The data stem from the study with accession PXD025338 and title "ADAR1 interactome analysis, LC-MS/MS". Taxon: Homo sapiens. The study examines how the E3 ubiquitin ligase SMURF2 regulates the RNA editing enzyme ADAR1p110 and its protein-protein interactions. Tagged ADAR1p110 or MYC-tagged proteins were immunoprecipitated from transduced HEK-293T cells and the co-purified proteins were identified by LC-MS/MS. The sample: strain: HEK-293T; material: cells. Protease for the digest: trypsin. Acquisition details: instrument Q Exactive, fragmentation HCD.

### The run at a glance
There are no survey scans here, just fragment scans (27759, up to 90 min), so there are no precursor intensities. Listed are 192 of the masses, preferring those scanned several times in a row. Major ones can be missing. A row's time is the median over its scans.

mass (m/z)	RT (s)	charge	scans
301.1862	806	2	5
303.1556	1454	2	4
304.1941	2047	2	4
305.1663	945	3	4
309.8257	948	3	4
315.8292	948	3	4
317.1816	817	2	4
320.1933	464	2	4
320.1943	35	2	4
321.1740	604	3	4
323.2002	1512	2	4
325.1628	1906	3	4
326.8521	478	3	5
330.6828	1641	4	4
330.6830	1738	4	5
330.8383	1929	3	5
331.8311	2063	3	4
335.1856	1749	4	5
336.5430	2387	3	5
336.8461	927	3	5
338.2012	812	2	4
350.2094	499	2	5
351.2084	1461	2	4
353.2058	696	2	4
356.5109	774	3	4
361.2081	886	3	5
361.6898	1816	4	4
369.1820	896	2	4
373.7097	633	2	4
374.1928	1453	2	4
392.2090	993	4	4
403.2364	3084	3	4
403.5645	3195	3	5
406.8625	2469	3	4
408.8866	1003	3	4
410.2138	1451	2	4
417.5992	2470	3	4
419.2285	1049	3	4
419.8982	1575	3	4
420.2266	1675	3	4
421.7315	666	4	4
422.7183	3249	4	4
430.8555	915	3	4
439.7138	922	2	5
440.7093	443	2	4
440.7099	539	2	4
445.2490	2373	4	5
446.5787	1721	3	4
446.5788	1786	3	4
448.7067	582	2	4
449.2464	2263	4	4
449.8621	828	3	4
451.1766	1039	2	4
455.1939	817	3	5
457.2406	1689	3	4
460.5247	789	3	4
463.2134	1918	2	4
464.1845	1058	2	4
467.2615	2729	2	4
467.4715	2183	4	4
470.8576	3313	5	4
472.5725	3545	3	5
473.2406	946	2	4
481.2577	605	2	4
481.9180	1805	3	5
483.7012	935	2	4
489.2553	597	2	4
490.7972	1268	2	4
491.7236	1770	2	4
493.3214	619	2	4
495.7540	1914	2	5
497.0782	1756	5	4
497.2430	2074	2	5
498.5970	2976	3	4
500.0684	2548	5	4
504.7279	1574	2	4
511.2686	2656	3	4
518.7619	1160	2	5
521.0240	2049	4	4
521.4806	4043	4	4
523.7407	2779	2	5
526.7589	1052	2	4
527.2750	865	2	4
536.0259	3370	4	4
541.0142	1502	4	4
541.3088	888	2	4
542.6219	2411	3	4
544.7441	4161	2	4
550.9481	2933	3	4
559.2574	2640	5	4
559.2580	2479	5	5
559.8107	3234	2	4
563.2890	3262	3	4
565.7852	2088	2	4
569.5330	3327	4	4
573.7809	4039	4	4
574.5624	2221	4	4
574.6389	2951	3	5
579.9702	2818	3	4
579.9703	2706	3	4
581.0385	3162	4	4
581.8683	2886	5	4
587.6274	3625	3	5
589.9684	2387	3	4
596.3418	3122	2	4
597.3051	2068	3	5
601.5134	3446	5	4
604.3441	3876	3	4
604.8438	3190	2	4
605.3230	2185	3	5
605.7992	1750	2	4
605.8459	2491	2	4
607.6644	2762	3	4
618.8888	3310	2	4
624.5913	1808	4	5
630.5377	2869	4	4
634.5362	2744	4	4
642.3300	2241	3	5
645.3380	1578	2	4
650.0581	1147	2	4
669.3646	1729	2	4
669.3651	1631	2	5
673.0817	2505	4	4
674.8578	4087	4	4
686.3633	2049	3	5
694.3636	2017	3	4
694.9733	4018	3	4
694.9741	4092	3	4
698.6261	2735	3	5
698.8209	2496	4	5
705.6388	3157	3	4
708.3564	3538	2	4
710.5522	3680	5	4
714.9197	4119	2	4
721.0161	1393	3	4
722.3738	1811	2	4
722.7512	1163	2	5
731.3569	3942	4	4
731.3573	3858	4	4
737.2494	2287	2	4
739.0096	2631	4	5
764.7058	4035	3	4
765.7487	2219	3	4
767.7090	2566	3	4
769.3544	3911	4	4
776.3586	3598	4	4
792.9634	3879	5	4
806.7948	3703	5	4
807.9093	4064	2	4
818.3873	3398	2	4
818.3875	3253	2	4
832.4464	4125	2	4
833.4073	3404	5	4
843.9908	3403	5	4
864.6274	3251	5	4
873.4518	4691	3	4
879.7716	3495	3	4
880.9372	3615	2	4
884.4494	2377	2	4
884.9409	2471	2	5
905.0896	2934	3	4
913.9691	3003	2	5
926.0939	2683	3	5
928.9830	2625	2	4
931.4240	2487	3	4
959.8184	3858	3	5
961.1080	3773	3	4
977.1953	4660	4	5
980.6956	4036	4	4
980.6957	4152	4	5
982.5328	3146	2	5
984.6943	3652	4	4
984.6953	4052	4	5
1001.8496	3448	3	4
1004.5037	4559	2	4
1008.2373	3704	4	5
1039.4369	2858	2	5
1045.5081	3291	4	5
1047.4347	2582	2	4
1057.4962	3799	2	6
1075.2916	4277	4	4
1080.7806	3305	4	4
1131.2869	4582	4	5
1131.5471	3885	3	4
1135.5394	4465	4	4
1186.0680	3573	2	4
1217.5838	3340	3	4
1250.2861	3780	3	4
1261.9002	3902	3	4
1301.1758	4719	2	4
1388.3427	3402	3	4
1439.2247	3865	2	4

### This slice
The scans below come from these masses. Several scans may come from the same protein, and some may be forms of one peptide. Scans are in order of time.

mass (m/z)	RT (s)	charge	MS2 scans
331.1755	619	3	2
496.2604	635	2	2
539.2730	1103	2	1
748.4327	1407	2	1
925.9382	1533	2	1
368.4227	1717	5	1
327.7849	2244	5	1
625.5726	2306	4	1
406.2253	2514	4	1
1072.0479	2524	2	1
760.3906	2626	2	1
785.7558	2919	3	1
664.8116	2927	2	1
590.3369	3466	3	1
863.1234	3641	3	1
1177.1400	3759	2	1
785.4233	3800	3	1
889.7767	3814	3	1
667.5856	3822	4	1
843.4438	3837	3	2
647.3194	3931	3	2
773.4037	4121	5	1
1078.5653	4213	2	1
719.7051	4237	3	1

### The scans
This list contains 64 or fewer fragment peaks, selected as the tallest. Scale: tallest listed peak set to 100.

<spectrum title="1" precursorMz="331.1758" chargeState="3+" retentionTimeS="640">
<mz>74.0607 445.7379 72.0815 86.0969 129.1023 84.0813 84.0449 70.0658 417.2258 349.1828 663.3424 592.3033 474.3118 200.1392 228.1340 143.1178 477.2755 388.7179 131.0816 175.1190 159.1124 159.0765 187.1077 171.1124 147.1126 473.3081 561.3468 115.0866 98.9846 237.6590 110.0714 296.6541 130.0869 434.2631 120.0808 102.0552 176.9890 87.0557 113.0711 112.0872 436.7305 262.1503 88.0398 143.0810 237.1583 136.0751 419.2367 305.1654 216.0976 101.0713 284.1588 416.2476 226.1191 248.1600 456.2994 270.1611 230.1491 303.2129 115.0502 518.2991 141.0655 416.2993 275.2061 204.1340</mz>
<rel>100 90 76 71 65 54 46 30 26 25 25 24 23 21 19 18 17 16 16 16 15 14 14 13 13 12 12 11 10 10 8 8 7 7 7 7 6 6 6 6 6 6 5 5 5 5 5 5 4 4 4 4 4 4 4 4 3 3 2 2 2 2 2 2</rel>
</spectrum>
What each peak is:
y1: 175.1190
y2: 262.1503
y3: 349.1828
y4: 477.2755
y5: 592.3033
y5²⁺: 296.6541
y6: 663.3424
y7²⁺: 388.7179
y8²⁺: 417.2258
y9²⁺: 445.7379
b2: 159.0765
b3: 216.0976
y9-H2O²⁺: 436.7305
b2-H2O: 141.0655
a1: 74.0607
a2: 131.0816
int. GG-CO: 87.0557
int. GG: 115.0502
int. GL-CO: 143.1178
int. GL: 171.1124
int. GGL: 228.1340
imm K-NH3: 84.0813
imm L/I: 86.0969
imm D: 88.0398
imm R-NH3: 112.0872
Top hit: TGGLADKSSR - firm

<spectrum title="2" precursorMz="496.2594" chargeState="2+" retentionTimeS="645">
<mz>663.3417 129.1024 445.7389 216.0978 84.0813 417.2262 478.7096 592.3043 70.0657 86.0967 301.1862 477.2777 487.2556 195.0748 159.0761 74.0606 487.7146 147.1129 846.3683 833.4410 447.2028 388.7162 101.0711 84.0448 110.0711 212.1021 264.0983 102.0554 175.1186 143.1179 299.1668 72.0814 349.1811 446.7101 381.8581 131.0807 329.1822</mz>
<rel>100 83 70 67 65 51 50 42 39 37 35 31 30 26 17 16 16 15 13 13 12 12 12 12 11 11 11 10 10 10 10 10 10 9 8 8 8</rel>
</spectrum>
The same neutral mass as scan 1, in a different charge state and at about the same time. Shared peaks include that scan's y1, y3, y4, y5, y6, y7²⁺, y8²⁺ and y9²⁺.
What each peak is:
y1: 175.1186
y3: 349.1811
y4: 477.2777
y5: 592.3043
y6: 663.3417
y7²⁺: 388.7162
y8: 833.4410
y8²⁺: 417.2262
y9²⁺: 445.7389
b2: 159.0761
b3: 216.0978
b4: 329.1822
a1: 74.0606
a2: 131.0807
a4: 301.1862
prec-H2O²⁺: 487.2556
imm K-NH3: 84.0813
imm L/I: 86.0967
Top hit: TGGLADKSSR - good

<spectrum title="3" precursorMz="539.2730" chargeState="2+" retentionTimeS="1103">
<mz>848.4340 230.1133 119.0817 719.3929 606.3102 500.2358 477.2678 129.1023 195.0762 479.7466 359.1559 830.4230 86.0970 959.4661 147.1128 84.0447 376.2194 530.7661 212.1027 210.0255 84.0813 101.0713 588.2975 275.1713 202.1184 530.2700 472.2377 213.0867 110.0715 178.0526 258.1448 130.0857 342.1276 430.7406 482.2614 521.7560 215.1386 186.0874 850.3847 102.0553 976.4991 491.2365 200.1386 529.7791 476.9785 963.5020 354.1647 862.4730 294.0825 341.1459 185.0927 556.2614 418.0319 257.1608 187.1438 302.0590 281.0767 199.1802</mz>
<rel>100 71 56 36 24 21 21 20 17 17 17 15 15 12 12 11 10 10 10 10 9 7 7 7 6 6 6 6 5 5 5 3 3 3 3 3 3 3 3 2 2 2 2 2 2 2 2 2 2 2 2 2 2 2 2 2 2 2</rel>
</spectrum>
What each peak is:
y1: 147.1128
y2: 275.1713
y3: 376.2194
y4: 477.2678
y5: 606.3102
y6: 719.3929
y7: 848.4340
y8: 976.4991
b2: 230.1133
b3: 359.1559
b4: 472.2377
y1-H2O: 129.1023
y1-NH3: 130.0857
y2-H2O: 257.1608
y2-NH3: 258.1448
y5-H2O: 588.2975
y7-H2O: 830.4230
y8-NH3: 959.4661
y8-H2O²⁺: 479.7466
b2-H2O: 212.1027
b2-NH3: 213.0867
b3-H2O: 341.1459
b3-NH3: 342.1276
a2: 202.1184
prec-H2O²⁺: 530.2700
prec-NH3²⁺: 530.7661
int. QELE: 500.2358
imm E-H2O: 84.0447
imm K-NH3: 84.0813
imm L/I: 86.0970
imm Q: 101.0713
imm E: 102.0553
Top hit: TQELETTQK - firm

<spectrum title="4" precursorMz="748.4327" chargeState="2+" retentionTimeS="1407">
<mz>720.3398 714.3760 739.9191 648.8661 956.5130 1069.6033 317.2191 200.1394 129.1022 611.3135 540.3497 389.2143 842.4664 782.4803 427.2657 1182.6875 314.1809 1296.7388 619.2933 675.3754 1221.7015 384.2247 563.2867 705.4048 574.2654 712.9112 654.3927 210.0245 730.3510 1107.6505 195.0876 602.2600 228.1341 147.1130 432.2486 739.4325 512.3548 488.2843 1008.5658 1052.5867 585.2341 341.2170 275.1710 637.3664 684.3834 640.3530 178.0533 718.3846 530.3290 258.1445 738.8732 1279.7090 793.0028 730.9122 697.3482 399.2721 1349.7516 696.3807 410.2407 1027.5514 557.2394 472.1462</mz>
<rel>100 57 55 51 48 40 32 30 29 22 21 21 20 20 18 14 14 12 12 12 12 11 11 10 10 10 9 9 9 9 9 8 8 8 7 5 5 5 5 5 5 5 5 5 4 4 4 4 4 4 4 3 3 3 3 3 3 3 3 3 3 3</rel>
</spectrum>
What each peak is:
y1: 147.1130
y2: 275.1710
y3: 389.2143
y4: 488.2843
y6: 714.3760
y7: 842.4664
y8: 956.5130
y9: 1069.6033
y10: 1182.6875
y11: 1296.7388
y11²⁺: 648.8661
y12²⁺: 712.9112
b2: 200.1394
b3: 314.1809
b4: 427.2657
b5: 540.3497
b6: 654.3927
b7: 782.4803
b9: 1008.5658
b10: 1107.6505
b11: 1221.7015
b12: 1349.7516
b12²⁺: 675.3754
y1-H2O: 129.1022
y2-NH3: 258.1445
y6-NH3: 697.3482
y9-NH3: 1052.5867
y11-NH3: 1279.7090
y11-NH3²⁺: 640.3530
b4-NH3: 410.2407
b6-NH3: 637.3664
a4: 399.2721
a5: 512.3548
prec-H2O²⁺: 739.4325
prec-NH3²⁺: 739.9191
int. NI: 228.1341
int. NIL: 341.2170
Top hit: AKNILNKPEVNQK - firm

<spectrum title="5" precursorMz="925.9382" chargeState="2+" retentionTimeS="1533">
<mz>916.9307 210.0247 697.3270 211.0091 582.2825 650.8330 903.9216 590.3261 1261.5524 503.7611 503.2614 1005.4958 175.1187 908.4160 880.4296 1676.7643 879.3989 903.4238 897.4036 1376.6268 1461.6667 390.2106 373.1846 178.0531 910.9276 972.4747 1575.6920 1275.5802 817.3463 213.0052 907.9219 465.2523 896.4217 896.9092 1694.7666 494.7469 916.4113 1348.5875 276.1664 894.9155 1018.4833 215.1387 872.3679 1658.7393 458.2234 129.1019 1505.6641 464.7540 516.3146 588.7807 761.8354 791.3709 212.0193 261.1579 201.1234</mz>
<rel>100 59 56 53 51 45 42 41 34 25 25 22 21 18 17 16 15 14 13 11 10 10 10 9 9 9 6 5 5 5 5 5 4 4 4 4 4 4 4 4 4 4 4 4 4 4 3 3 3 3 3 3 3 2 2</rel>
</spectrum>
What each peak is:
y1: 175.1187
y2: 276.1664
y3: 390.2106
y5: 590.3261
y7: 879.3989
y9²⁺: 582.2825
y11²⁺: 697.3270
b2: 201.1234
b4: 458.2234
b8: 972.4747
b10: 1261.5524
b11: 1348.5875
b12: 1461.6667
b13: 1575.6920
b14: 1676.7643
y3-NH3: 373.1846
y8-NH3: 1018.4833
y10-NH3: 1275.5802
y11-NH3: 1376.6268
y12-NH3: 1505.6641
b14-H2O: 1658.7393
prec-H2O²⁺: 916.9307
Top hit: ISQETEQRC(cam)ESLNTR - firm

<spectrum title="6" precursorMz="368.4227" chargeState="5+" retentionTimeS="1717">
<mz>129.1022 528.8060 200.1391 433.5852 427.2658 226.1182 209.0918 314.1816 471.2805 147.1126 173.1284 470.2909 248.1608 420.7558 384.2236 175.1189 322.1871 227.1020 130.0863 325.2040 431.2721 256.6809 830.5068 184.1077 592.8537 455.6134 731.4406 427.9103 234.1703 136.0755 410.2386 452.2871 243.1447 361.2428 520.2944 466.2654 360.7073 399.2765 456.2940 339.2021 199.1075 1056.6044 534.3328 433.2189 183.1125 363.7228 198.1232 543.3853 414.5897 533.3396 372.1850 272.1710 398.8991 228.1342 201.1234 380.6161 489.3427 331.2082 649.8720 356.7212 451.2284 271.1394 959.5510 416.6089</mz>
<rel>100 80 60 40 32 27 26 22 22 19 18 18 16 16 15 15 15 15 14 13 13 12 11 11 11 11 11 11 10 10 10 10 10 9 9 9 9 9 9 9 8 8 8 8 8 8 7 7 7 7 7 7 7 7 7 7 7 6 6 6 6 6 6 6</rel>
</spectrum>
Against scan 4, this peptide measures about 342.23 Da heavier. The peaks in common include scan 4's b2, b3, b4 and y1. Shifted by that mass: scan 4's y3 to 731.4406 (y6 here), y4 to 830.5068 (y7 here), y6 to 1056.6044 (y9 here).
What each peak is:
y1: 147.1126
y2: 248.1608
y3: 361.2428
y4: 489.3427
y6: 731.4406
y7: 830.5068
y8: 959.5510
y9: 1056.6044
y9²⁺: 528.8060
y10²⁺: 592.8537
y11²⁺: 649.8720
y11³⁺: 433.5852
y12³⁺: 471.2805
b2: 200.1391
b3: 314.1816
b4: 427.2658
y1-H2O: 129.1022
y1-NH3: 130.0863
y9-NH3²⁺: 520.2944
b2-NH3: 183.1125
b4-NH3: 410.2386
b8-H2O²⁺: 431.2721
int. PE-CO: 199.1075
int. PE-H2O: 209.0918
int. PE: 227.1020
int. NI: 228.1342
int. KN: 243.1447
Top hit: AKNILNKPEVNQKLTK - firm

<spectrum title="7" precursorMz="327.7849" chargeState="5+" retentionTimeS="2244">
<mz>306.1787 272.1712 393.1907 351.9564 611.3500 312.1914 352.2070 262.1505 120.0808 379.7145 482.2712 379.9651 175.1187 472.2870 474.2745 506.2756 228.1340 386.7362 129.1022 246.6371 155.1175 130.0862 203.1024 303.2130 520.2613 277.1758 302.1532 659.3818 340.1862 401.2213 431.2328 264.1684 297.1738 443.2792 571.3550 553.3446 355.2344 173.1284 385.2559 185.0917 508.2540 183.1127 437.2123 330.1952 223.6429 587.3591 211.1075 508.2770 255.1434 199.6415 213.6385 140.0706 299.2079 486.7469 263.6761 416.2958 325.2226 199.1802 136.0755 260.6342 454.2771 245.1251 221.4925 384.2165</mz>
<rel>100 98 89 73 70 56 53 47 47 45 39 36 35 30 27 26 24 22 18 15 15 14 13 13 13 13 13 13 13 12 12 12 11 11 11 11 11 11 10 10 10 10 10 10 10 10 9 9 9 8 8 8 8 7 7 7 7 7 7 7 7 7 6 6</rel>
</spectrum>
What each peak is:
y1: 175.1187
y2: 303.2130
y3: 416.2958
y5: 659.3818
y5²⁺: 330.1952
y6²⁺: 386.7362
y7²⁺: 443.2792
y4-NH3²⁺: 264.1684
a2: 203.1024
Top hit: TEPREHLLDQLKR - good

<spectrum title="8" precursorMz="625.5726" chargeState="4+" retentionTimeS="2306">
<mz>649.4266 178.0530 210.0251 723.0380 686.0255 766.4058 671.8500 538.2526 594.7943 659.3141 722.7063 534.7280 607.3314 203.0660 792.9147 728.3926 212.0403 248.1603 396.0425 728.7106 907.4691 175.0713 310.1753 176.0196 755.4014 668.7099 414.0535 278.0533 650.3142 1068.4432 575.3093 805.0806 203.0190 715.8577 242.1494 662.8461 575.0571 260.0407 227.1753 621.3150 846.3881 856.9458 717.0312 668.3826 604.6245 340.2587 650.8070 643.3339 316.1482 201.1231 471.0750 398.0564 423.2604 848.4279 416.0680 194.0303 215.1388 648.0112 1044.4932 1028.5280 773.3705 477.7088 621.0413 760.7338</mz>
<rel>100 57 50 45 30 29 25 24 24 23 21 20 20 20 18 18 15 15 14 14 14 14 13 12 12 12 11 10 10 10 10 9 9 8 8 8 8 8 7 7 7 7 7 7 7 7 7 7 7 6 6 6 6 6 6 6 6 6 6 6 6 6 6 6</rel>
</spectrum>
What each peak is:
y2: 248.1603
y6: 755.4014
y10²⁺: 607.3314
y11²⁺: 671.8500
y12²⁺: 728.3926
y13²⁺: 792.9147
y14²⁺: 856.9458
y15²⁺: 907.4691
y16³⁺: 648.0112
y17²⁺: 1028.5280
y17³⁺: 686.0255
y18³⁺: 728.7106
y19³⁺: 766.4058
y19⁴⁺: 575.0571
b2: 203.0660
b3: 316.1482
b9: 1044.4932
y11-H2O²⁺: 662.8461
y14-NH3²⁺: 848.4279
a2: 175.0713
prec-NH3⁴⁺: 621.3150
y19⁴⁺ 13C: 575.3093
Top hit: SDLQNKTQELETTQKHLQETK - firm

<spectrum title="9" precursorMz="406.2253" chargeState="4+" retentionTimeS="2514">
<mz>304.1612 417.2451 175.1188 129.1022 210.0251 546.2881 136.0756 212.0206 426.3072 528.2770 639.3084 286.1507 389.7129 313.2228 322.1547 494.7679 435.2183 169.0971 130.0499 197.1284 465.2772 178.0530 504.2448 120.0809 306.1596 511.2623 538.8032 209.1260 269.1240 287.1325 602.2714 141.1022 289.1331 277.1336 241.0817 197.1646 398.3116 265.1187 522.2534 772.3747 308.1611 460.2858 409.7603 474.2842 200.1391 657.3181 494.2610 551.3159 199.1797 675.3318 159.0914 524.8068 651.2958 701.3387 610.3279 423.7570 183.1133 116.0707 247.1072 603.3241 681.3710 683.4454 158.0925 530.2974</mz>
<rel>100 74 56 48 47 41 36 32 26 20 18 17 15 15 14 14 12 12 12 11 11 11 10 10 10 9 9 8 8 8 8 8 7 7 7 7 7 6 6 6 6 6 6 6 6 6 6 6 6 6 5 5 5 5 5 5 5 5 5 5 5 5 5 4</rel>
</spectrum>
What each peak is:
y1: 175.1188
y2: 304.1612
y3: 417.2451
y3²⁺: 209.1260
y4: 546.2881
y5: 675.3318
b2: 200.1391
b3: 313.2228
b4: 426.3072
b6: 683.4454
b7²⁺: 423.7570
b8²⁺: 474.2842
b9²⁺: 538.8032
b10²⁺: 603.3241
y1-NH3: 158.0925
y2-H2O: 286.1507
y2-NH3: 287.1325
y4-H2O: 528.2770
y5-H2O: 657.3181
b2-NH3: 183.1133
b8-H2O²⁺: 465.2772
a4: 398.3116
int. YT-H2O: 247.1072
int. YT: 265.1187
int. KEYT: 522.2534
imm Y: 136.0756
Top hit: KALIKEYTEEIER - firm

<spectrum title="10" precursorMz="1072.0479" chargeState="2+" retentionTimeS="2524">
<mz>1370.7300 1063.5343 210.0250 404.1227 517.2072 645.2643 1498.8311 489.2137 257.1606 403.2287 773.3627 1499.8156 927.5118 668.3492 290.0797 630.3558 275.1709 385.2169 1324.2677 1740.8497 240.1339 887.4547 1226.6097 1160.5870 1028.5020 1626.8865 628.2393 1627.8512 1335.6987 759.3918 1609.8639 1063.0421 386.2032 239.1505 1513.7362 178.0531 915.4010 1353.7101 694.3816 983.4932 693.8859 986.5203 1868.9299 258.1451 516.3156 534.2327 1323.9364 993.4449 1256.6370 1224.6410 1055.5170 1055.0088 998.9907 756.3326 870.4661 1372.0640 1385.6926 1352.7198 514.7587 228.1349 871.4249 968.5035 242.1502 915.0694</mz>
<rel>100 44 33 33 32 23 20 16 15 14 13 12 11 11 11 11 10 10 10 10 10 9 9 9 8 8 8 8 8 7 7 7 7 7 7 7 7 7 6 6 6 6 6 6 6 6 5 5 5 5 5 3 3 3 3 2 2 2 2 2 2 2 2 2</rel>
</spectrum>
What each peak is:
y2: 275.1709
y3: 403.2287
y4: 516.3156
y5: 630.3558
y6: 759.3918
y7: 887.4547
y8: 986.5203
y10: 1160.5870
y12: 1370.7300
y13: 1498.8311
y14: 1626.8865
y16²⁺: 927.5118
b2: 290.0797
b3: 404.1227
b4: 517.2072
b5: 645.2643
b6: 773.3627
b8: 983.4932
b11: 1256.6370
b13: 1513.7362
b15: 1740.8497
b16: 1868.9299
b17²⁺: 998.9907
y2-H2O: 257.1606
y2-NH3: 258.1451
y3-H2O: 385.2169
y3-NH3: 386.2032
y8-H2O: 968.5035
y12-H2O: 1352.7198
y12-NH3: 1353.7101
y14-NH3: 1609.8639
b5-NH3: 628.2393
b6-NH3: 756.3326
a4: 489.2137
prec-H2O²⁺: 1063.0421
prec-NH3²⁺: 1063.5343
int. NI: 228.1349
int. IQ: 242.1502
Top hit: C(cam)ENIQKPLSSVQENIQQK - firm

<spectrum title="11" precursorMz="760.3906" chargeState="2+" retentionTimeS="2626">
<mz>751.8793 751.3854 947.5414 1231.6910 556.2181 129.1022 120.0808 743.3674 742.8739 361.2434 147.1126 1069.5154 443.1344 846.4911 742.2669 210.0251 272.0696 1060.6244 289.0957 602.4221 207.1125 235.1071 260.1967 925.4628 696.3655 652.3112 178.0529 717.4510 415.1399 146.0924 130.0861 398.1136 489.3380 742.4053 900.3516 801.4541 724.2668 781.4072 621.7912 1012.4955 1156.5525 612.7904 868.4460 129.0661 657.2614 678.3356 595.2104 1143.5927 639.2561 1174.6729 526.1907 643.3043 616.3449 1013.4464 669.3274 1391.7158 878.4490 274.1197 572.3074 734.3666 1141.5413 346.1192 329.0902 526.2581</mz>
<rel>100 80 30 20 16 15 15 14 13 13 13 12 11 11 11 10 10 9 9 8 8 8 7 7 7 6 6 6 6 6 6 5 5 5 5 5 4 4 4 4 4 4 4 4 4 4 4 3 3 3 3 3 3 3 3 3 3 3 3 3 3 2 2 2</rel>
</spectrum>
What each peak is:
y1: 147.1126
y2: 260.1967
y3: 361.2434
y4: 489.3380
y5: 602.4221
y6: 717.4510
y7: 846.4911
y8: 947.5414
y9: 1060.6244
y10: 1174.6729
y11: 1231.6910
y11²⁺: 616.3449
y12: 1391.7158
y12²⁺: 696.3655
b2: 289.0957
b3: 346.1192
y1-H2O: 129.1022
y1-NH3: 130.0861
b2-NH3: 272.0696
b3-NH3: 329.0902
b4-NH3: 443.1344
b5-NH3: 556.2181
b6-NH3: 657.2614
b8-H2O: 900.3516
b9-H2O: 1013.4464
b10-H2O: 1141.5413
b11-H2O²⁺: 621.7912
b12-H2O²⁺: 678.3356
prec-H2O²⁺: 751.3854
prec-NH3²⁺: 751.8793
Top hit: QC(cam)GNLTEDLKTIK - firm

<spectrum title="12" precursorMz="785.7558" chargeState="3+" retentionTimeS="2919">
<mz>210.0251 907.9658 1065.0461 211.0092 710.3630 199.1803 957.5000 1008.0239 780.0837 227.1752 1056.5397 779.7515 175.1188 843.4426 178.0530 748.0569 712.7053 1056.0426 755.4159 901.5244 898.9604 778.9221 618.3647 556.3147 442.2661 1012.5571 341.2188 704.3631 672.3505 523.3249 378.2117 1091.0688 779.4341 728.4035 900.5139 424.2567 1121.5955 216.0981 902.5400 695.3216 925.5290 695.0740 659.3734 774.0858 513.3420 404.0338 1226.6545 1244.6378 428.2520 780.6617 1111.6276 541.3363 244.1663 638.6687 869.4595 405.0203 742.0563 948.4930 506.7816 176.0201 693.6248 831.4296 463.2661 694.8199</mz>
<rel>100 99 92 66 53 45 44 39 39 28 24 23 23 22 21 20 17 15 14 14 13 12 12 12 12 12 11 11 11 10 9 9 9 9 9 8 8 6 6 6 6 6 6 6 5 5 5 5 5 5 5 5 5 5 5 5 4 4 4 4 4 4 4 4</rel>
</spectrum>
What each peak is:
y1: 175.1188
y5: 618.3647
y6: 755.4159
y6²⁺: 378.2117
y8: 925.5290
y8²⁺: 463.2661
y9: 1012.5571
y9²⁺: 506.7816
y10: 1111.6276
y10²⁺: 556.3147
y11: 1226.6545
y13²⁺: 728.4035
y14²⁺: 778.9221
y15²⁺: 843.4426
y16²⁺: 907.9658
y17²⁺: 957.5000
y18²⁺: 1008.0239
y19²⁺: 1065.0461
y19³⁺: 710.3630
y20²⁺: 1121.5955
y20³⁺: 748.0569
b2: 227.1752
b3: 341.2188
b4: 442.2661
b5: 541.3363
b11: 1244.6378
b12²⁺: 672.3505
b16²⁺: 869.4595
b20²⁺: 1091.0688
y16-H2O²⁺: 898.9604
y17-H2O²⁺: 948.4930
y19-H2O²⁺: 1056.0426
y19-NH3²⁺: 1056.5397
b4-H2O: 424.2567
b5-H2O: 523.3249
a2: 199.1803
a5: 513.3420
prec-H2O³⁺: 779.7515
prec-NH3³⁺: 780.0837
int. NT: 216.0981
int. LNTV: 428.2520
Top hit: LLNTVEETTKDVSGLHSKLDR - firm

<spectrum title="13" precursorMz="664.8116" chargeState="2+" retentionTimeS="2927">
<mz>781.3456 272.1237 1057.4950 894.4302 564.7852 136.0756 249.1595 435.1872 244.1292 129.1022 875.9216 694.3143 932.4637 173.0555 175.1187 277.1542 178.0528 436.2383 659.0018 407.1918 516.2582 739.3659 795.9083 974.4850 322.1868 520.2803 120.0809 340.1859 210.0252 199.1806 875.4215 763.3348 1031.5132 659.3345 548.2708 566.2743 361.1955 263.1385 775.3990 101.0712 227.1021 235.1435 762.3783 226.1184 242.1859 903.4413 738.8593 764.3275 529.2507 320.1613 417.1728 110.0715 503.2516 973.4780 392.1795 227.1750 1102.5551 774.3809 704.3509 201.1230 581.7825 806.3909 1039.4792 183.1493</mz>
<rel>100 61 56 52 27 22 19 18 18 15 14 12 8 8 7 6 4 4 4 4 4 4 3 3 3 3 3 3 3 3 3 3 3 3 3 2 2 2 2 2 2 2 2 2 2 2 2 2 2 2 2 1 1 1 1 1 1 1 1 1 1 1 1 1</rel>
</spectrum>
What each peak is:
y1: 175.1187
y2: 322.1868
y5: 694.3143
y6: 781.3456
y7: 894.4302
y8: 1057.4950
y8²⁺: 529.2507
b2: 173.0555
b3: 272.1237
b4: 435.1872
b5: 548.2708
y6-H2O: 763.3348
y6-NH3: 764.3275
y8-H2O: 1039.4792
b4-H2O: 417.1728
a3: 244.1292
a4: 407.1918
int. IS: 201.1230
int. VY-CO: 235.1435
int. YI-CO: 249.1595
int. VY: 263.1385
int. YI: 277.1542
int. GVY: 320.1613
imm F: 120.0809
imm Y: 136.0756
Top hit: N(deam)GVYISEENFR - firm

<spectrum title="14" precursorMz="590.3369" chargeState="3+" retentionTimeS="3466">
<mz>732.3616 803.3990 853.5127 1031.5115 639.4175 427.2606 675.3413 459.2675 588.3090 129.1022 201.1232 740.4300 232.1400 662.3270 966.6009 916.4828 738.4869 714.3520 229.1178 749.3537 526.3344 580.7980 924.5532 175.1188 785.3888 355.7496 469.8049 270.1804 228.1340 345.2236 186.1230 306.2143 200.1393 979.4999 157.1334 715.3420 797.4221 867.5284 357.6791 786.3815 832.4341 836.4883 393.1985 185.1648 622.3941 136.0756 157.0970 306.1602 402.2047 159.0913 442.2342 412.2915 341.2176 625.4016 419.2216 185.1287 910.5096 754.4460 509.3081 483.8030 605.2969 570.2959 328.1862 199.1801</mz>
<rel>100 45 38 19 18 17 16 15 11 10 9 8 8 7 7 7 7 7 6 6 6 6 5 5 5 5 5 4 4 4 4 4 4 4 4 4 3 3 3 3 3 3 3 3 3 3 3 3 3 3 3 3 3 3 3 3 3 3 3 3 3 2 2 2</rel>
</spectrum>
What each peak is:
y1: 175.1188
y2: 232.1400
y3: 345.2236
y4: 459.2675
y5: 588.3090
y6: 675.3413
y7: 732.3616
y8: 803.3990
y8²⁺: 402.2047
y9: 916.4828
y10: 1031.5115
b4: 412.2915
b5: 526.3344
b6: 639.4175
b7: 738.4869
b8: 853.5127
b8²⁺: 427.2606
b9: 966.6009
b9²⁺: 483.8030
y5-H2O: 570.2959
y7-H2O: 714.3520
y7-NH3: 715.3420
y7-H2O²⁺: 357.6791
y8-H2O: 785.3888
y8-H2O²⁺: 393.1985
b5-NH3: 509.3081
b6-NH3: 622.3941
b8-NH3: 836.4883
int. LA-CO: 157.1334
int. LA: 185.1287
int. GK: 186.1230
int. LN-CO: 200.1393
int. DL-CO: 201.1232
int. LN: 228.1340
int. DL: 229.1178
int. LVD: 328.1862
int. LNL: 341.2176
Top hit: IGKLNLVDLAGSENIGR - firm

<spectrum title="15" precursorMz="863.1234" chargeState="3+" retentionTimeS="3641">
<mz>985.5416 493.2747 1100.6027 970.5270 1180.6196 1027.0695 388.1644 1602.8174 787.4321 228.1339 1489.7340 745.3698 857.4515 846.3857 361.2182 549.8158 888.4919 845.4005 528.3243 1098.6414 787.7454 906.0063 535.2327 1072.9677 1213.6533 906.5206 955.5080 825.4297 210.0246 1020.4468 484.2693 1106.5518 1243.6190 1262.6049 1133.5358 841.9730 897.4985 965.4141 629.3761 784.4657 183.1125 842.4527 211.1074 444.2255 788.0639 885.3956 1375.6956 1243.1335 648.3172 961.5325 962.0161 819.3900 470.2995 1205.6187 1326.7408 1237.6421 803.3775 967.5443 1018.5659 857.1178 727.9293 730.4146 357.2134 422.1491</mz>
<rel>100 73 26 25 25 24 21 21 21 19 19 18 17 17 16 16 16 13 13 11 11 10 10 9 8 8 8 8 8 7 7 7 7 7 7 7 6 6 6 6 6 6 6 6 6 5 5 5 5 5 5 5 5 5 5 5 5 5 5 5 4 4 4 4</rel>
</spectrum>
What each peak is:
y4: 528.3243
y5: 629.3761
y6: 730.4146
y7: 787.4321
y8: 888.4919
y9: 985.5416
y9²⁺: 493.2747
y10²⁺: 549.8158
y11: 1213.6533
y12: 1326.7408
y13²⁺: 727.9293
y14²⁺: 784.4657
y15²⁺: 841.9730
y16²⁺: 906.0063
y17²⁺: 970.5270
y18²⁺: 1027.0695
y19²⁺: 1100.6027
y20²⁺: 1180.6196
y21²⁺: 1237.6421
y21³⁺: 825.4297
b2: 228.1339
b3: 388.1644
b4: 535.2327
b5: 648.3172
b8: 1020.4468
b9: 1133.5358
b12: 1489.7340
b12²⁺: 745.3698
b13: 1602.8174
y9-H2O: 967.5443
y9-H2O²⁺: 484.2693
y16-NH3²⁺: 897.4985
y17-H2O²⁺: 961.5325
y17-NH3²⁺: 962.0161
y18-NH3²⁺: 1018.5659
b2-NH3: 211.1074
b10-H2O: 1243.6190
prec-H2O³⁺: 857.1178
prec-NH3³⁺: 857.4515
int. DLK: 357.2134
int. NC(cam)F: 422.1491
int. DLKL: 470.2995
Top hit: LNC(cam)FLEQDLKLDIPTGTTPQRK - firm

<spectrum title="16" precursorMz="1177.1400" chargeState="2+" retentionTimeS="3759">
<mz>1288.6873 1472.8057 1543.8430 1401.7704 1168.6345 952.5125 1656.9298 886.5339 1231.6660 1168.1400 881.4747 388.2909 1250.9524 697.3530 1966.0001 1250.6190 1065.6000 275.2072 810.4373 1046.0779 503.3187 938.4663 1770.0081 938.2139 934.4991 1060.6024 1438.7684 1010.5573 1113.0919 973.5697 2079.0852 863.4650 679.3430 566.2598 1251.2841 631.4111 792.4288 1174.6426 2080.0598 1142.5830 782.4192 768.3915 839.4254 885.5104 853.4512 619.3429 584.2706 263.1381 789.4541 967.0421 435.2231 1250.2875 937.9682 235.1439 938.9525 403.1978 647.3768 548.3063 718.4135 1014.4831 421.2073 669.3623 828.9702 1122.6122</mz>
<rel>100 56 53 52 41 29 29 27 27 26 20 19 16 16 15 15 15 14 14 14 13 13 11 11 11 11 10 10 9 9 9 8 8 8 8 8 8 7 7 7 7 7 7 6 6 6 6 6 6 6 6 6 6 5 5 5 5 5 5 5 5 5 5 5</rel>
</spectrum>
What each peak is:
y2: 275.2072
y3: 388.2909
y4: 503.3187
y5: 631.4111
y8: 886.5339
y9: 973.5697
y10: 1060.6024
y11: 1174.6426
y12: 1231.6660
y13: 1288.6873
y14: 1401.7704
y15: 1472.8057
y16: 1543.8430
y17: 1656.9298
y17²⁺: 828.9702
y18: 1770.0081
y18²⁺: 885.5104
y19²⁺: 967.0421
y20²⁺: 1010.5573
y21²⁺: 1046.0779
b2: 263.1381
b4: 421.2073
b5: 584.2706
b6: 697.3530
b7: 810.4373
b8: 881.4747
b9: 952.5125
b10: 1065.6000
b11: 1122.6122
b20: 1966.0001
b21: 2079.0852
b4-H2O: 403.1978
b5-H2O: 566.2598
b6-H2O: 679.3430
b7-H2O: 792.4288
b8-H2O: 863.4650
b9-H2O: 934.4991
a2: 235.1439
a6: 669.3623
prec-H2O²⁺: 1168.1400
prec-NH3²⁺: 1168.6345
int. ASYL: 435.2231
Top hit: YVASYLLAALGGNSSPSAKDIKK - firm

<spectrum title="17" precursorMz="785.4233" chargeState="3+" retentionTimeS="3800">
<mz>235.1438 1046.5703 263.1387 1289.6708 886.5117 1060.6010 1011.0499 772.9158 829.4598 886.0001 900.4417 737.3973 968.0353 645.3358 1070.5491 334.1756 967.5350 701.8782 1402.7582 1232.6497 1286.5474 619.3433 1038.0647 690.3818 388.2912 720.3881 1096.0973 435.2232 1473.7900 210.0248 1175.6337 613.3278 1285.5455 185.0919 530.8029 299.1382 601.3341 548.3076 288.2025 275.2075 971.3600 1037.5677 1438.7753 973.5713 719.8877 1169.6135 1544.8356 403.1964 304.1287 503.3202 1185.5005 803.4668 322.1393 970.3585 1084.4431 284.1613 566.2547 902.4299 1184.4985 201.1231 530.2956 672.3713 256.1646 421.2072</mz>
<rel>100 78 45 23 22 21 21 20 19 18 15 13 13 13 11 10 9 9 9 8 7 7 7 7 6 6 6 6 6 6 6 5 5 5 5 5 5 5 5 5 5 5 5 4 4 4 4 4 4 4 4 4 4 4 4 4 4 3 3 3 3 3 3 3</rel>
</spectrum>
Against scan 16, the neutral mass is about 0.98 Da heavier. Shared peaks include scan 16's b2, b4, y2, y3, y4, y9 and y10. Shifted by that mass: that scan's y11 to 1175.6337, y12 to 1232.6497, y13 to 1289.6708, y14 to 1402.7582, y15 to 1473.7900.
What each peak is:
y2: 275.2075
y3: 388.2912
y4: 503.3202
y9: 973.5713
y10: 1060.6010
y10²⁺: 530.8029
y11: 1175.6337
y12: 1232.6497
y13: 1289.6708
y13²⁺: 645.3358
y14: 1402.7582
y14²⁺: 701.8782
y15: 1473.7900
y15²⁺: 737.3973
y16: 1544.8356
y16²⁺: 772.9158
y17²⁺: 829.4598
y18²⁺: 886.0001
y19²⁺: 967.5350
y20²⁺: 1011.0499
y21²⁺: 1046.5703
y22²⁺: 1096.0973
b2: 263.1387
b3: 334.1756
b4: 421.2072
y21-H2O²⁺: 1037.5677
y21-NH3²⁺: 1038.0647
b4-H2O: 403.1964
b5-H2O: 566.2547
a2: 235.1438
int. SP: 185.0919
int. LAA: 256.1646
int. ASY-H2O: 304.1287
int. ASY: 322.1393
int. ASYL: 435.2232
y19²⁺ 13C: 968.0353
Top hit: YVASYLLAALGGN(deam)SSPSAKDIKK - firm

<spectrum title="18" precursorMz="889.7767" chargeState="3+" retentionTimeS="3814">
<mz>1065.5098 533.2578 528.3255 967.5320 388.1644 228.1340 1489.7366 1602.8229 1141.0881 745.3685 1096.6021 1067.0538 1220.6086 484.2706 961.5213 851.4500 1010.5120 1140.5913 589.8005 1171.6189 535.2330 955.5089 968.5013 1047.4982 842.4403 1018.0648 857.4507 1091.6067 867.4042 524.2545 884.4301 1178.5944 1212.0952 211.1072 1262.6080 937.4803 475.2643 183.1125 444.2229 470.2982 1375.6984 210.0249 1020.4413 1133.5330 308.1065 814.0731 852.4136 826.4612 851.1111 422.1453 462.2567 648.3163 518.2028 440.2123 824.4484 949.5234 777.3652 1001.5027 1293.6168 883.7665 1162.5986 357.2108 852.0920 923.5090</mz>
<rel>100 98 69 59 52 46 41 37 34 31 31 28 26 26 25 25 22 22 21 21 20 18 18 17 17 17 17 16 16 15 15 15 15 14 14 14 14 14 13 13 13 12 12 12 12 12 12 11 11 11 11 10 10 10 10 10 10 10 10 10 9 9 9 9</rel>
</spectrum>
Against scan 15, this peptide measures about 79.96 Da heavier. Shared peaks include that scan's b4, b5, b8, b9, b12, b12²⁺, b13 and y4. Moved by the same mass, divided by the ion's charge: that scan's y7 to 867.4042, y9 to 1065.5098, y9²⁺ to 533.2578, y10²⁺ to 589.8005, y11 to 1293.6168.
What each peak is:
y4: 528.3255
y7: 867.4042
y9: 1065.5098
y9²⁺: 533.2578
y10: 1178.5944
y10²⁺: 589.8005
y11: 1293.6168
y14²⁺: 824.4484
y17²⁺: 1010.5120
y18²⁺: 1067.0538
y19²⁺: 1140.5913
y20²⁺: 1220.6086
y20³⁺: 814.0731
b2: 228.1340
b3: 388.1644
b4: 535.2330
b5: 648.3163
b6: 777.3652
b8: 1020.4413
b9: 1133.5330
b12: 1489.7366
b12²⁺: 745.3685
b13: 1602.8229
y9-H3PO4: 967.5320
y9-H2O: 1047.4982
y9-H3PO4²⁺: 484.2706
y9-H2O²⁺: 524.2545
y16-NH3²⁺: 937.4803
y17-H3PO4²⁺: 961.5213
y17-H2O²⁺: 1001.5027
y18-H3PO4²⁺: 1018.0648
y19-H3PO4²⁺: 1091.6067
y20-H3PO4²⁺: 1171.6189
y20-NH3²⁺: 1212.0952
b2-NH3: 211.1072
b4-NH3: 518.2028
prec-H2O³⁺: 883.7665
int. C(cam)F: 308.1065
int. DLK: 357.2108
int. DLKL: 470.2982
y19²⁺ 13C: 1141.0881
Top hit: LNC(cam)FLEQDLKLDIPTGTT(ph)PQRK - good; or LNC(cam)FLEQDLKLDIPTGT(ph)TPQRK - speculative
The peaks do not settle the modification site.

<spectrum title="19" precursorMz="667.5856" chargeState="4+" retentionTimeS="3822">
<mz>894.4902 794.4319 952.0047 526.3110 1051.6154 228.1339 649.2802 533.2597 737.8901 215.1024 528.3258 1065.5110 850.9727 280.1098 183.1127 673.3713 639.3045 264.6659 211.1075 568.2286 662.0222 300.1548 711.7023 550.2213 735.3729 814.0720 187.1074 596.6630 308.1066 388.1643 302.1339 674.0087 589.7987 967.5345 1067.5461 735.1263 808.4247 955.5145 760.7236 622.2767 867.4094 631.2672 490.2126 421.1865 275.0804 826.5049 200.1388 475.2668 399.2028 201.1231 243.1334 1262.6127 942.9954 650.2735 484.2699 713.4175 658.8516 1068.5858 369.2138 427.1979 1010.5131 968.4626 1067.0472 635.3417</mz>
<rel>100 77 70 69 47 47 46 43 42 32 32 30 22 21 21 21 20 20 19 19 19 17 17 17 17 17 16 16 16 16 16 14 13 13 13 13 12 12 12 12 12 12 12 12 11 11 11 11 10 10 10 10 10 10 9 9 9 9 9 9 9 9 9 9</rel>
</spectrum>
The same neutral mass as scan 18, in a different charge state and at about the same time. Shared peaks include that scan's y4, y7, y9, y9²⁺, y10²⁺, y17²⁺, y18²⁺ and y20³⁺.
What each peak is:
y4: 528.3258
y4²⁺: 264.6659
y7: 867.4094
y8: 968.4626
y9: 1065.5110
y9²⁺: 533.2597
y10²⁺: 589.7987
y17²⁺: 1010.5131
y17³⁺: 674.0087
y18²⁺: 1067.0472
y18³⁺: 711.7023
y19³⁺: 760.7236
y20³⁺: 814.0720
b2: 228.1339
b3: 388.1643
y9-H3PO4: 967.5345
y9-H3PO4²⁺: 484.2699
b2-NH3: 211.1075
a2: 200.1388
int. IPTG: 369.2138
y18²⁺ 13C: 1067.5461
Top hit: LNC(cam)FLEQDLKLDIPTGTT(ph)PQRK - tentative; or LNC(cam)FLEQDLKLDIPTGT(ph)TPQRK - speculative
The peaks do not settle the modification site.

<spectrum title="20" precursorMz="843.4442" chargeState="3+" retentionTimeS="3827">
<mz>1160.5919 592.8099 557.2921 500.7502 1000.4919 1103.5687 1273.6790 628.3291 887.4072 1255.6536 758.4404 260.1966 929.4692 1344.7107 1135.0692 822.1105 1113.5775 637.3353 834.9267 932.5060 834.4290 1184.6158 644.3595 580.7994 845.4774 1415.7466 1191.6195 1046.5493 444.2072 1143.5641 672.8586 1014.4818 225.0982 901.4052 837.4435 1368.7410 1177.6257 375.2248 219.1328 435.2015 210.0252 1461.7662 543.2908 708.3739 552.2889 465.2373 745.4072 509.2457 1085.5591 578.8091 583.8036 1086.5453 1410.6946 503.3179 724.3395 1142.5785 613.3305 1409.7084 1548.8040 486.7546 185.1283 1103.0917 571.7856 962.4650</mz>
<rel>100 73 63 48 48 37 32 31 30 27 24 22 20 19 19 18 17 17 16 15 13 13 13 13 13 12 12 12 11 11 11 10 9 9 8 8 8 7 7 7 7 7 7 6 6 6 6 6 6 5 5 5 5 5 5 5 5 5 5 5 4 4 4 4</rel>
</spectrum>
What each peak is:
y2: 260.1966
y3: 375.2248
y4: 503.3179
y7: 758.4404
y8: 845.4774
y9: 932.5060
y10: 1046.5493
y11: 1103.5687
y11²⁺: 552.2889
y12: 1160.5919
y12²⁺: 580.7994
y13: 1273.6790
y13²⁺: 637.3353
y14: 1344.7107
y14²⁺: 672.8586
y15: 1415.7466
y15²⁺: 708.3739
b6: 724.3395
b7: 887.4072
b7²⁺: 444.2072
b8: 1000.4919
b8²⁺: 500.7502
b9: 1113.5775
b9²⁺: 557.2921
b10: 1184.6158
b10²⁺: 592.8099
b11: 1255.6536
b11²⁺: 628.3291
b12: 1368.7410
b22²⁺: 1135.0692
b23²⁺: 1191.6195
y6-NH3: 644.3595
y11-H2O: 1085.5591
y11-NH3: 1086.5453
y12-H2O: 1142.5785
y12-NH3: 1143.5641
b7-H2O²⁺: 435.2015
b10-H2O²⁺: 583.8036
prec-CH4SO³⁺: 822.1105
prec-H2O³⁺: 837.4435
int. LA: 185.1283
Top hit: M(ox)RYVASYLLAALGGNSSPSAKDIK - firm

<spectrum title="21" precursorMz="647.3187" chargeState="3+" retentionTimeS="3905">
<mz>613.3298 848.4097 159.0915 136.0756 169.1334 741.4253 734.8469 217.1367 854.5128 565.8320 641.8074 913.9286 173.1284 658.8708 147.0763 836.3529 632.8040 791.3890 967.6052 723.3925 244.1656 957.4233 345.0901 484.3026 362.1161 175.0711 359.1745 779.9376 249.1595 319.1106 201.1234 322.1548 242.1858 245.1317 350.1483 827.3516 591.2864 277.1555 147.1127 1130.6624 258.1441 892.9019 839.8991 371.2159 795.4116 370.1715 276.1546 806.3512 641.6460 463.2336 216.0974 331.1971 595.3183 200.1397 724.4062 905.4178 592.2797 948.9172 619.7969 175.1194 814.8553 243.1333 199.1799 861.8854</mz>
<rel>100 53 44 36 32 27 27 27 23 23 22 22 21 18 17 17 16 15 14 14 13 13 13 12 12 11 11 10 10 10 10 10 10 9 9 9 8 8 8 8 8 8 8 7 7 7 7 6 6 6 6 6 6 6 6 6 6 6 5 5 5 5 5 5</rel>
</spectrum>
What each peak is:
y1: 147.1127
y2: 276.1546
y9²⁺: 591.2864
y10²⁺: 641.8074
y11²⁺: 734.8469
y12²⁺: 791.3890
y13²⁺: 848.4097
y14²⁺: 913.9286
b2: 245.1317
b3: 359.1745
y2-H2O: 258.1441
y10-H2O²⁺: 632.8040
y13-NH3²⁺: 839.8991
y14-NH3²⁺: 905.4178
a2: 217.1367
prec-NH3³⁺: 641.6460
imm W: 159.0915
Top hit: LMNLWTERFC(cam)ALEEK - firm

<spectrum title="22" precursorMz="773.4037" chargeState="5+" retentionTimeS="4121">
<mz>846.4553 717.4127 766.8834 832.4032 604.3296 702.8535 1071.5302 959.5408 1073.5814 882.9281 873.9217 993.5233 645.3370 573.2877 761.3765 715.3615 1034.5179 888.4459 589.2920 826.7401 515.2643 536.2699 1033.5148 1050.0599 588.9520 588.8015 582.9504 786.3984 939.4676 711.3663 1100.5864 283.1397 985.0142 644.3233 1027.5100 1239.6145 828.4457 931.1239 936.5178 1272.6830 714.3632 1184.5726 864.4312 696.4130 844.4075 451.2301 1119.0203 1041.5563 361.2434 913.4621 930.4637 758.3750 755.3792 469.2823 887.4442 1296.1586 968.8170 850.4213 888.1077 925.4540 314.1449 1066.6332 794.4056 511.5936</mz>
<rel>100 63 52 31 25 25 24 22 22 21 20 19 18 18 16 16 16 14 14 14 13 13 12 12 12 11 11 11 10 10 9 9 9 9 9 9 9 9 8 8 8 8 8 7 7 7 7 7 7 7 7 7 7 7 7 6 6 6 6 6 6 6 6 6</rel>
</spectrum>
What each peak is:
y3: 361.2434
y5: 604.3296
y6: 717.4127
y7: 846.4553
y8: 959.5408
y9: 1073.5814
y11: 1272.6830
y17²⁺: 993.5233
y18²⁺: 1050.0599
y19²⁺: 1100.5864
b9²⁺: 515.2643
b10²⁺: 588.8015
b11²⁺: 645.3370
b12²⁺: 702.8535
b13²⁺: 766.8834
b13³⁺: 511.5936
b14²⁺: 832.4032
b15²⁺: 882.9281
b15³⁺: 588.9520
b16²⁺: 939.4676
b19²⁺: 1119.0203
b21²⁺: 1239.6145
b21³⁺: 826.7401
b22²⁺: 1296.1586
b22³⁺: 864.4312
b23³⁺: 888.1077
b25³⁺: 968.8170
y7-H2O: 828.4457
y17-NH3²⁺: 985.0142
y18-NH3²⁺: 1041.5563
b13-NH3²⁺: 758.3750
b15-H2O²⁺: 873.9217
b16-H2O²⁺: 930.4637
int. AQN: 314.1449
b15³⁺ 13C: 589.2920
b23³⁺ 13C: 888.4459
Top hit: AAHEKQHNIFLDQMTIDEDKLIAQNLELNETIK - good

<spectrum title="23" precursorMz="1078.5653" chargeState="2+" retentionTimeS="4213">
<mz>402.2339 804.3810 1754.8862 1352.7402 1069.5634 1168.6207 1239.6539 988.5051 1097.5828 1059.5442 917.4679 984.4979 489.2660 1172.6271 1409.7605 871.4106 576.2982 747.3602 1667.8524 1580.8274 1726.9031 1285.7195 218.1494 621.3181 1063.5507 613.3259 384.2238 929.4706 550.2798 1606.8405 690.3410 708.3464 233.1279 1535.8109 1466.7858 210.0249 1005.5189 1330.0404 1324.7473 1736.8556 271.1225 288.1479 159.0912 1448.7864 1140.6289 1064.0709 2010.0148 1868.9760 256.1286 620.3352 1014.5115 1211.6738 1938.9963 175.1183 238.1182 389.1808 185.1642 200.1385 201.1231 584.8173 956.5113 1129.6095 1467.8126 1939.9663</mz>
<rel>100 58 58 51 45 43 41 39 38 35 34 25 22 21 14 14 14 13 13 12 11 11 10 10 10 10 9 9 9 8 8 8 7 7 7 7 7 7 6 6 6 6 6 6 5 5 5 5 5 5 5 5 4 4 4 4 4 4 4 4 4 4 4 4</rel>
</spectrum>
What each peak is:
y2: 218.1494
y4: 402.2339
y5: 489.2660
y6: 576.2982
y7: 690.3410
y8: 747.3602
y9: 804.3810
y10: 917.4679
y11: 988.5051
y12: 1059.5442
y13: 1172.6271
y14: 1285.7195
y15: 1448.7864
y16: 1535.8109
y17: 1606.8405
y19: 1868.9760
b2: 288.1479
b4: 550.2798
b5: 621.3181
b6: 708.3464
b7: 871.4106
b8: 984.4979
b9: 1097.5828
b10: 1168.6207
b10²⁺: 584.8173
b11: 1239.6539
b11²⁺: 620.3352
b12: 1352.7402
b13: 1409.7605
b14: 1466.7858
b15: 1580.8274
b16: 1667.8524
b17: 1754.8862
b19: 1938.9963
b20: 2010.0148
b20²⁺: 1005.5189
y2-H2O: 200.1385
y2-NH3: 201.1231
y4-H2O: 384.2238
b2-NH3: 271.1225
a10: 1140.6289
a12: 1324.7473
a17: 1726.9031
prec-H2O²⁺: 1069.5634
int. PSA-H2O: 238.1182
int. PSA: 256.1286
Top hit: MRYVASYLLAALGGNSSPSAK - firm

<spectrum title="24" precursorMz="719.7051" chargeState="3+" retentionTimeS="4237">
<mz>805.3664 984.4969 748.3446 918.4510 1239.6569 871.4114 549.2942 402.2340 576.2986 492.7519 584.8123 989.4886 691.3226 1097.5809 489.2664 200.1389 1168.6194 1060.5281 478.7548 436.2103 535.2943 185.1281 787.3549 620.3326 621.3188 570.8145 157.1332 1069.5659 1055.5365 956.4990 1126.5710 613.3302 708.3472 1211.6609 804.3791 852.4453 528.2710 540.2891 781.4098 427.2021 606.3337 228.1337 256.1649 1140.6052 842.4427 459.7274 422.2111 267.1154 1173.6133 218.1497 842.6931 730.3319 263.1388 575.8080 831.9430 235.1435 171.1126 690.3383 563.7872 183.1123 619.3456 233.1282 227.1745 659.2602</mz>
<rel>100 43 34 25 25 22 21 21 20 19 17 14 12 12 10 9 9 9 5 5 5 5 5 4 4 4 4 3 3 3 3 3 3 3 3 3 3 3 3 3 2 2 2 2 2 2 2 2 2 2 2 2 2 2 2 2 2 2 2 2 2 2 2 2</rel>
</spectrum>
Relative to scan 23, the neutral mass is about 0.98 Da heavier. Shared peaks include scan 23's b10, b10²⁺, b11, b11²⁺, y2, y4, y5 and y6. Moved by the same mass: that scan's y7 to 691.3226, y8 to 748.3446, y9 to 805.3664, y10 to 918.4510, y11 to 989.4886.
What each peak is:
y2: 218.1497
y4: 402.2340
y5: 489.2664
y6: 576.2986
y7: 691.3226
y8: 748.3446
y9: 805.3664
y10: 918.4510
y10²⁺: 459.7274
y11: 989.4886
y12: 1060.5281
y13: 1173.6133
b5: 621.3188
b6: 708.3472
b7: 871.4114
b7²⁺: 436.2103
b8: 984.4969
b8²⁺: 492.7519
b9: 1097.5809
b9²⁺: 549.2942
b10: 1168.6194
b10²⁺: 584.8123
b11: 1239.6569
b11²⁺: 620.3326
y2-H2O: 200.1389
y8-H2O: 730.3319
y9-H2O: 787.3549
b6-H2O: 690.3383
b7-H2O²⁺: 427.2021
b9-H2O²⁺: 540.2891
b10-H2O²⁺: 575.8080
a8: 956.4990
a11: 1211.6609
int. LA-CO: 157.1332
int. VA: 171.1126
int. LA: 185.1281
int. LL: 227.1745
int. LGG: 228.1337
int. YV-CO: 235.1435
int. LAA: 256.1649
int. YV: 263.1388
Top hit: MRYVASYLLAALGGN(deam)SSPSAK - firm

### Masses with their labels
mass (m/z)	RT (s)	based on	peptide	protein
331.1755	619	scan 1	TGGLADKSSR	KIF11
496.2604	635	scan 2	TGGLADKSSR	KIF11
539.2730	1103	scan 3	TQELETTQK	KIF11
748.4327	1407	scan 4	AKNILNKPEVNQK	KIF11
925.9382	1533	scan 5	ISQETEQRC(cam)ESLNTR	KIF11
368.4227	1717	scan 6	AKNILNKPEVNQKLTK	KIF11
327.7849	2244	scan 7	TEPREHLLDQLKR	KIF11
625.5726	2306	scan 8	SDLQNKTQELETTQKHLQETK	KIF11
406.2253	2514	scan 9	KALIKEYTEEIER	KIF11
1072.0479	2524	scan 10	C(cam)ENIQKPLSSVQENIQQK	KIF11
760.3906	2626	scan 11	QC(cam)GNLTEDLKTIK	KIF11
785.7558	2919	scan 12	LLNTVEETTKDVSGLHSKLDR	KIF11
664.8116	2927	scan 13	N(deam)GVYISEENFR	KIF11
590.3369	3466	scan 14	IGKLNLVDLAGSENIGR	KIF11
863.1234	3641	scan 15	LNC(cam)FLEQDLKLDIPTGTTPQRK	KIF11
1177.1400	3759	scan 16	YVASYLLAALGGNSSPSAKDIKK	RPLP2
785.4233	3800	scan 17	YVASYLLAALGGN(deam)SSPSAKDIKK	RPLP2
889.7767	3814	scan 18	LNC(cam)FLEQDLKLDIPTGTT(ph)PQRK (site uncertain)	KIF11
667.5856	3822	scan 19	LNC(cam)FLEQDLKLDIPTGTT(ph)PQRK (site uncertain)	KIF11
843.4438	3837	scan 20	M(ox)RYVASYLLAALGGNSSPSAKDIK	RPLP2
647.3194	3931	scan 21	LMNLWTERFC(cam)ALEEK	KIF11
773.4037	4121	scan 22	AAHEKQHNIFLDQMTIDEDKLIAQNLELNETIK	KIF11
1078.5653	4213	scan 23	MRYVASYLLAALGGNSSPSAK	RPLP2
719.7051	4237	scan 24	MRYVASYLLAALGGN(deam)SSPSAK	RPLP2

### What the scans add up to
- Scans 1, 2, 3, 4, 5, 6, 7, 8, 9, 10, 11, 12, 13, 14, 15, 18, 19, 21 and 22: 16 peptides of Kinesin-like protein KIF11 (KIF11, P52732). These scans cover residues 54-63, 258-274, 356-384, 396-406, 452-472, 499-519, 703-715, 725-757, 811-825, 871-903, 909-930 and 941-953 of its 1056 residues.
- Scans 16, 17, 20, 23 and 24: 3 peptides of Large ribosomal subunit protein P2 (RPLP2, P05387). These scans cover residues 1-25 of its 115 residues.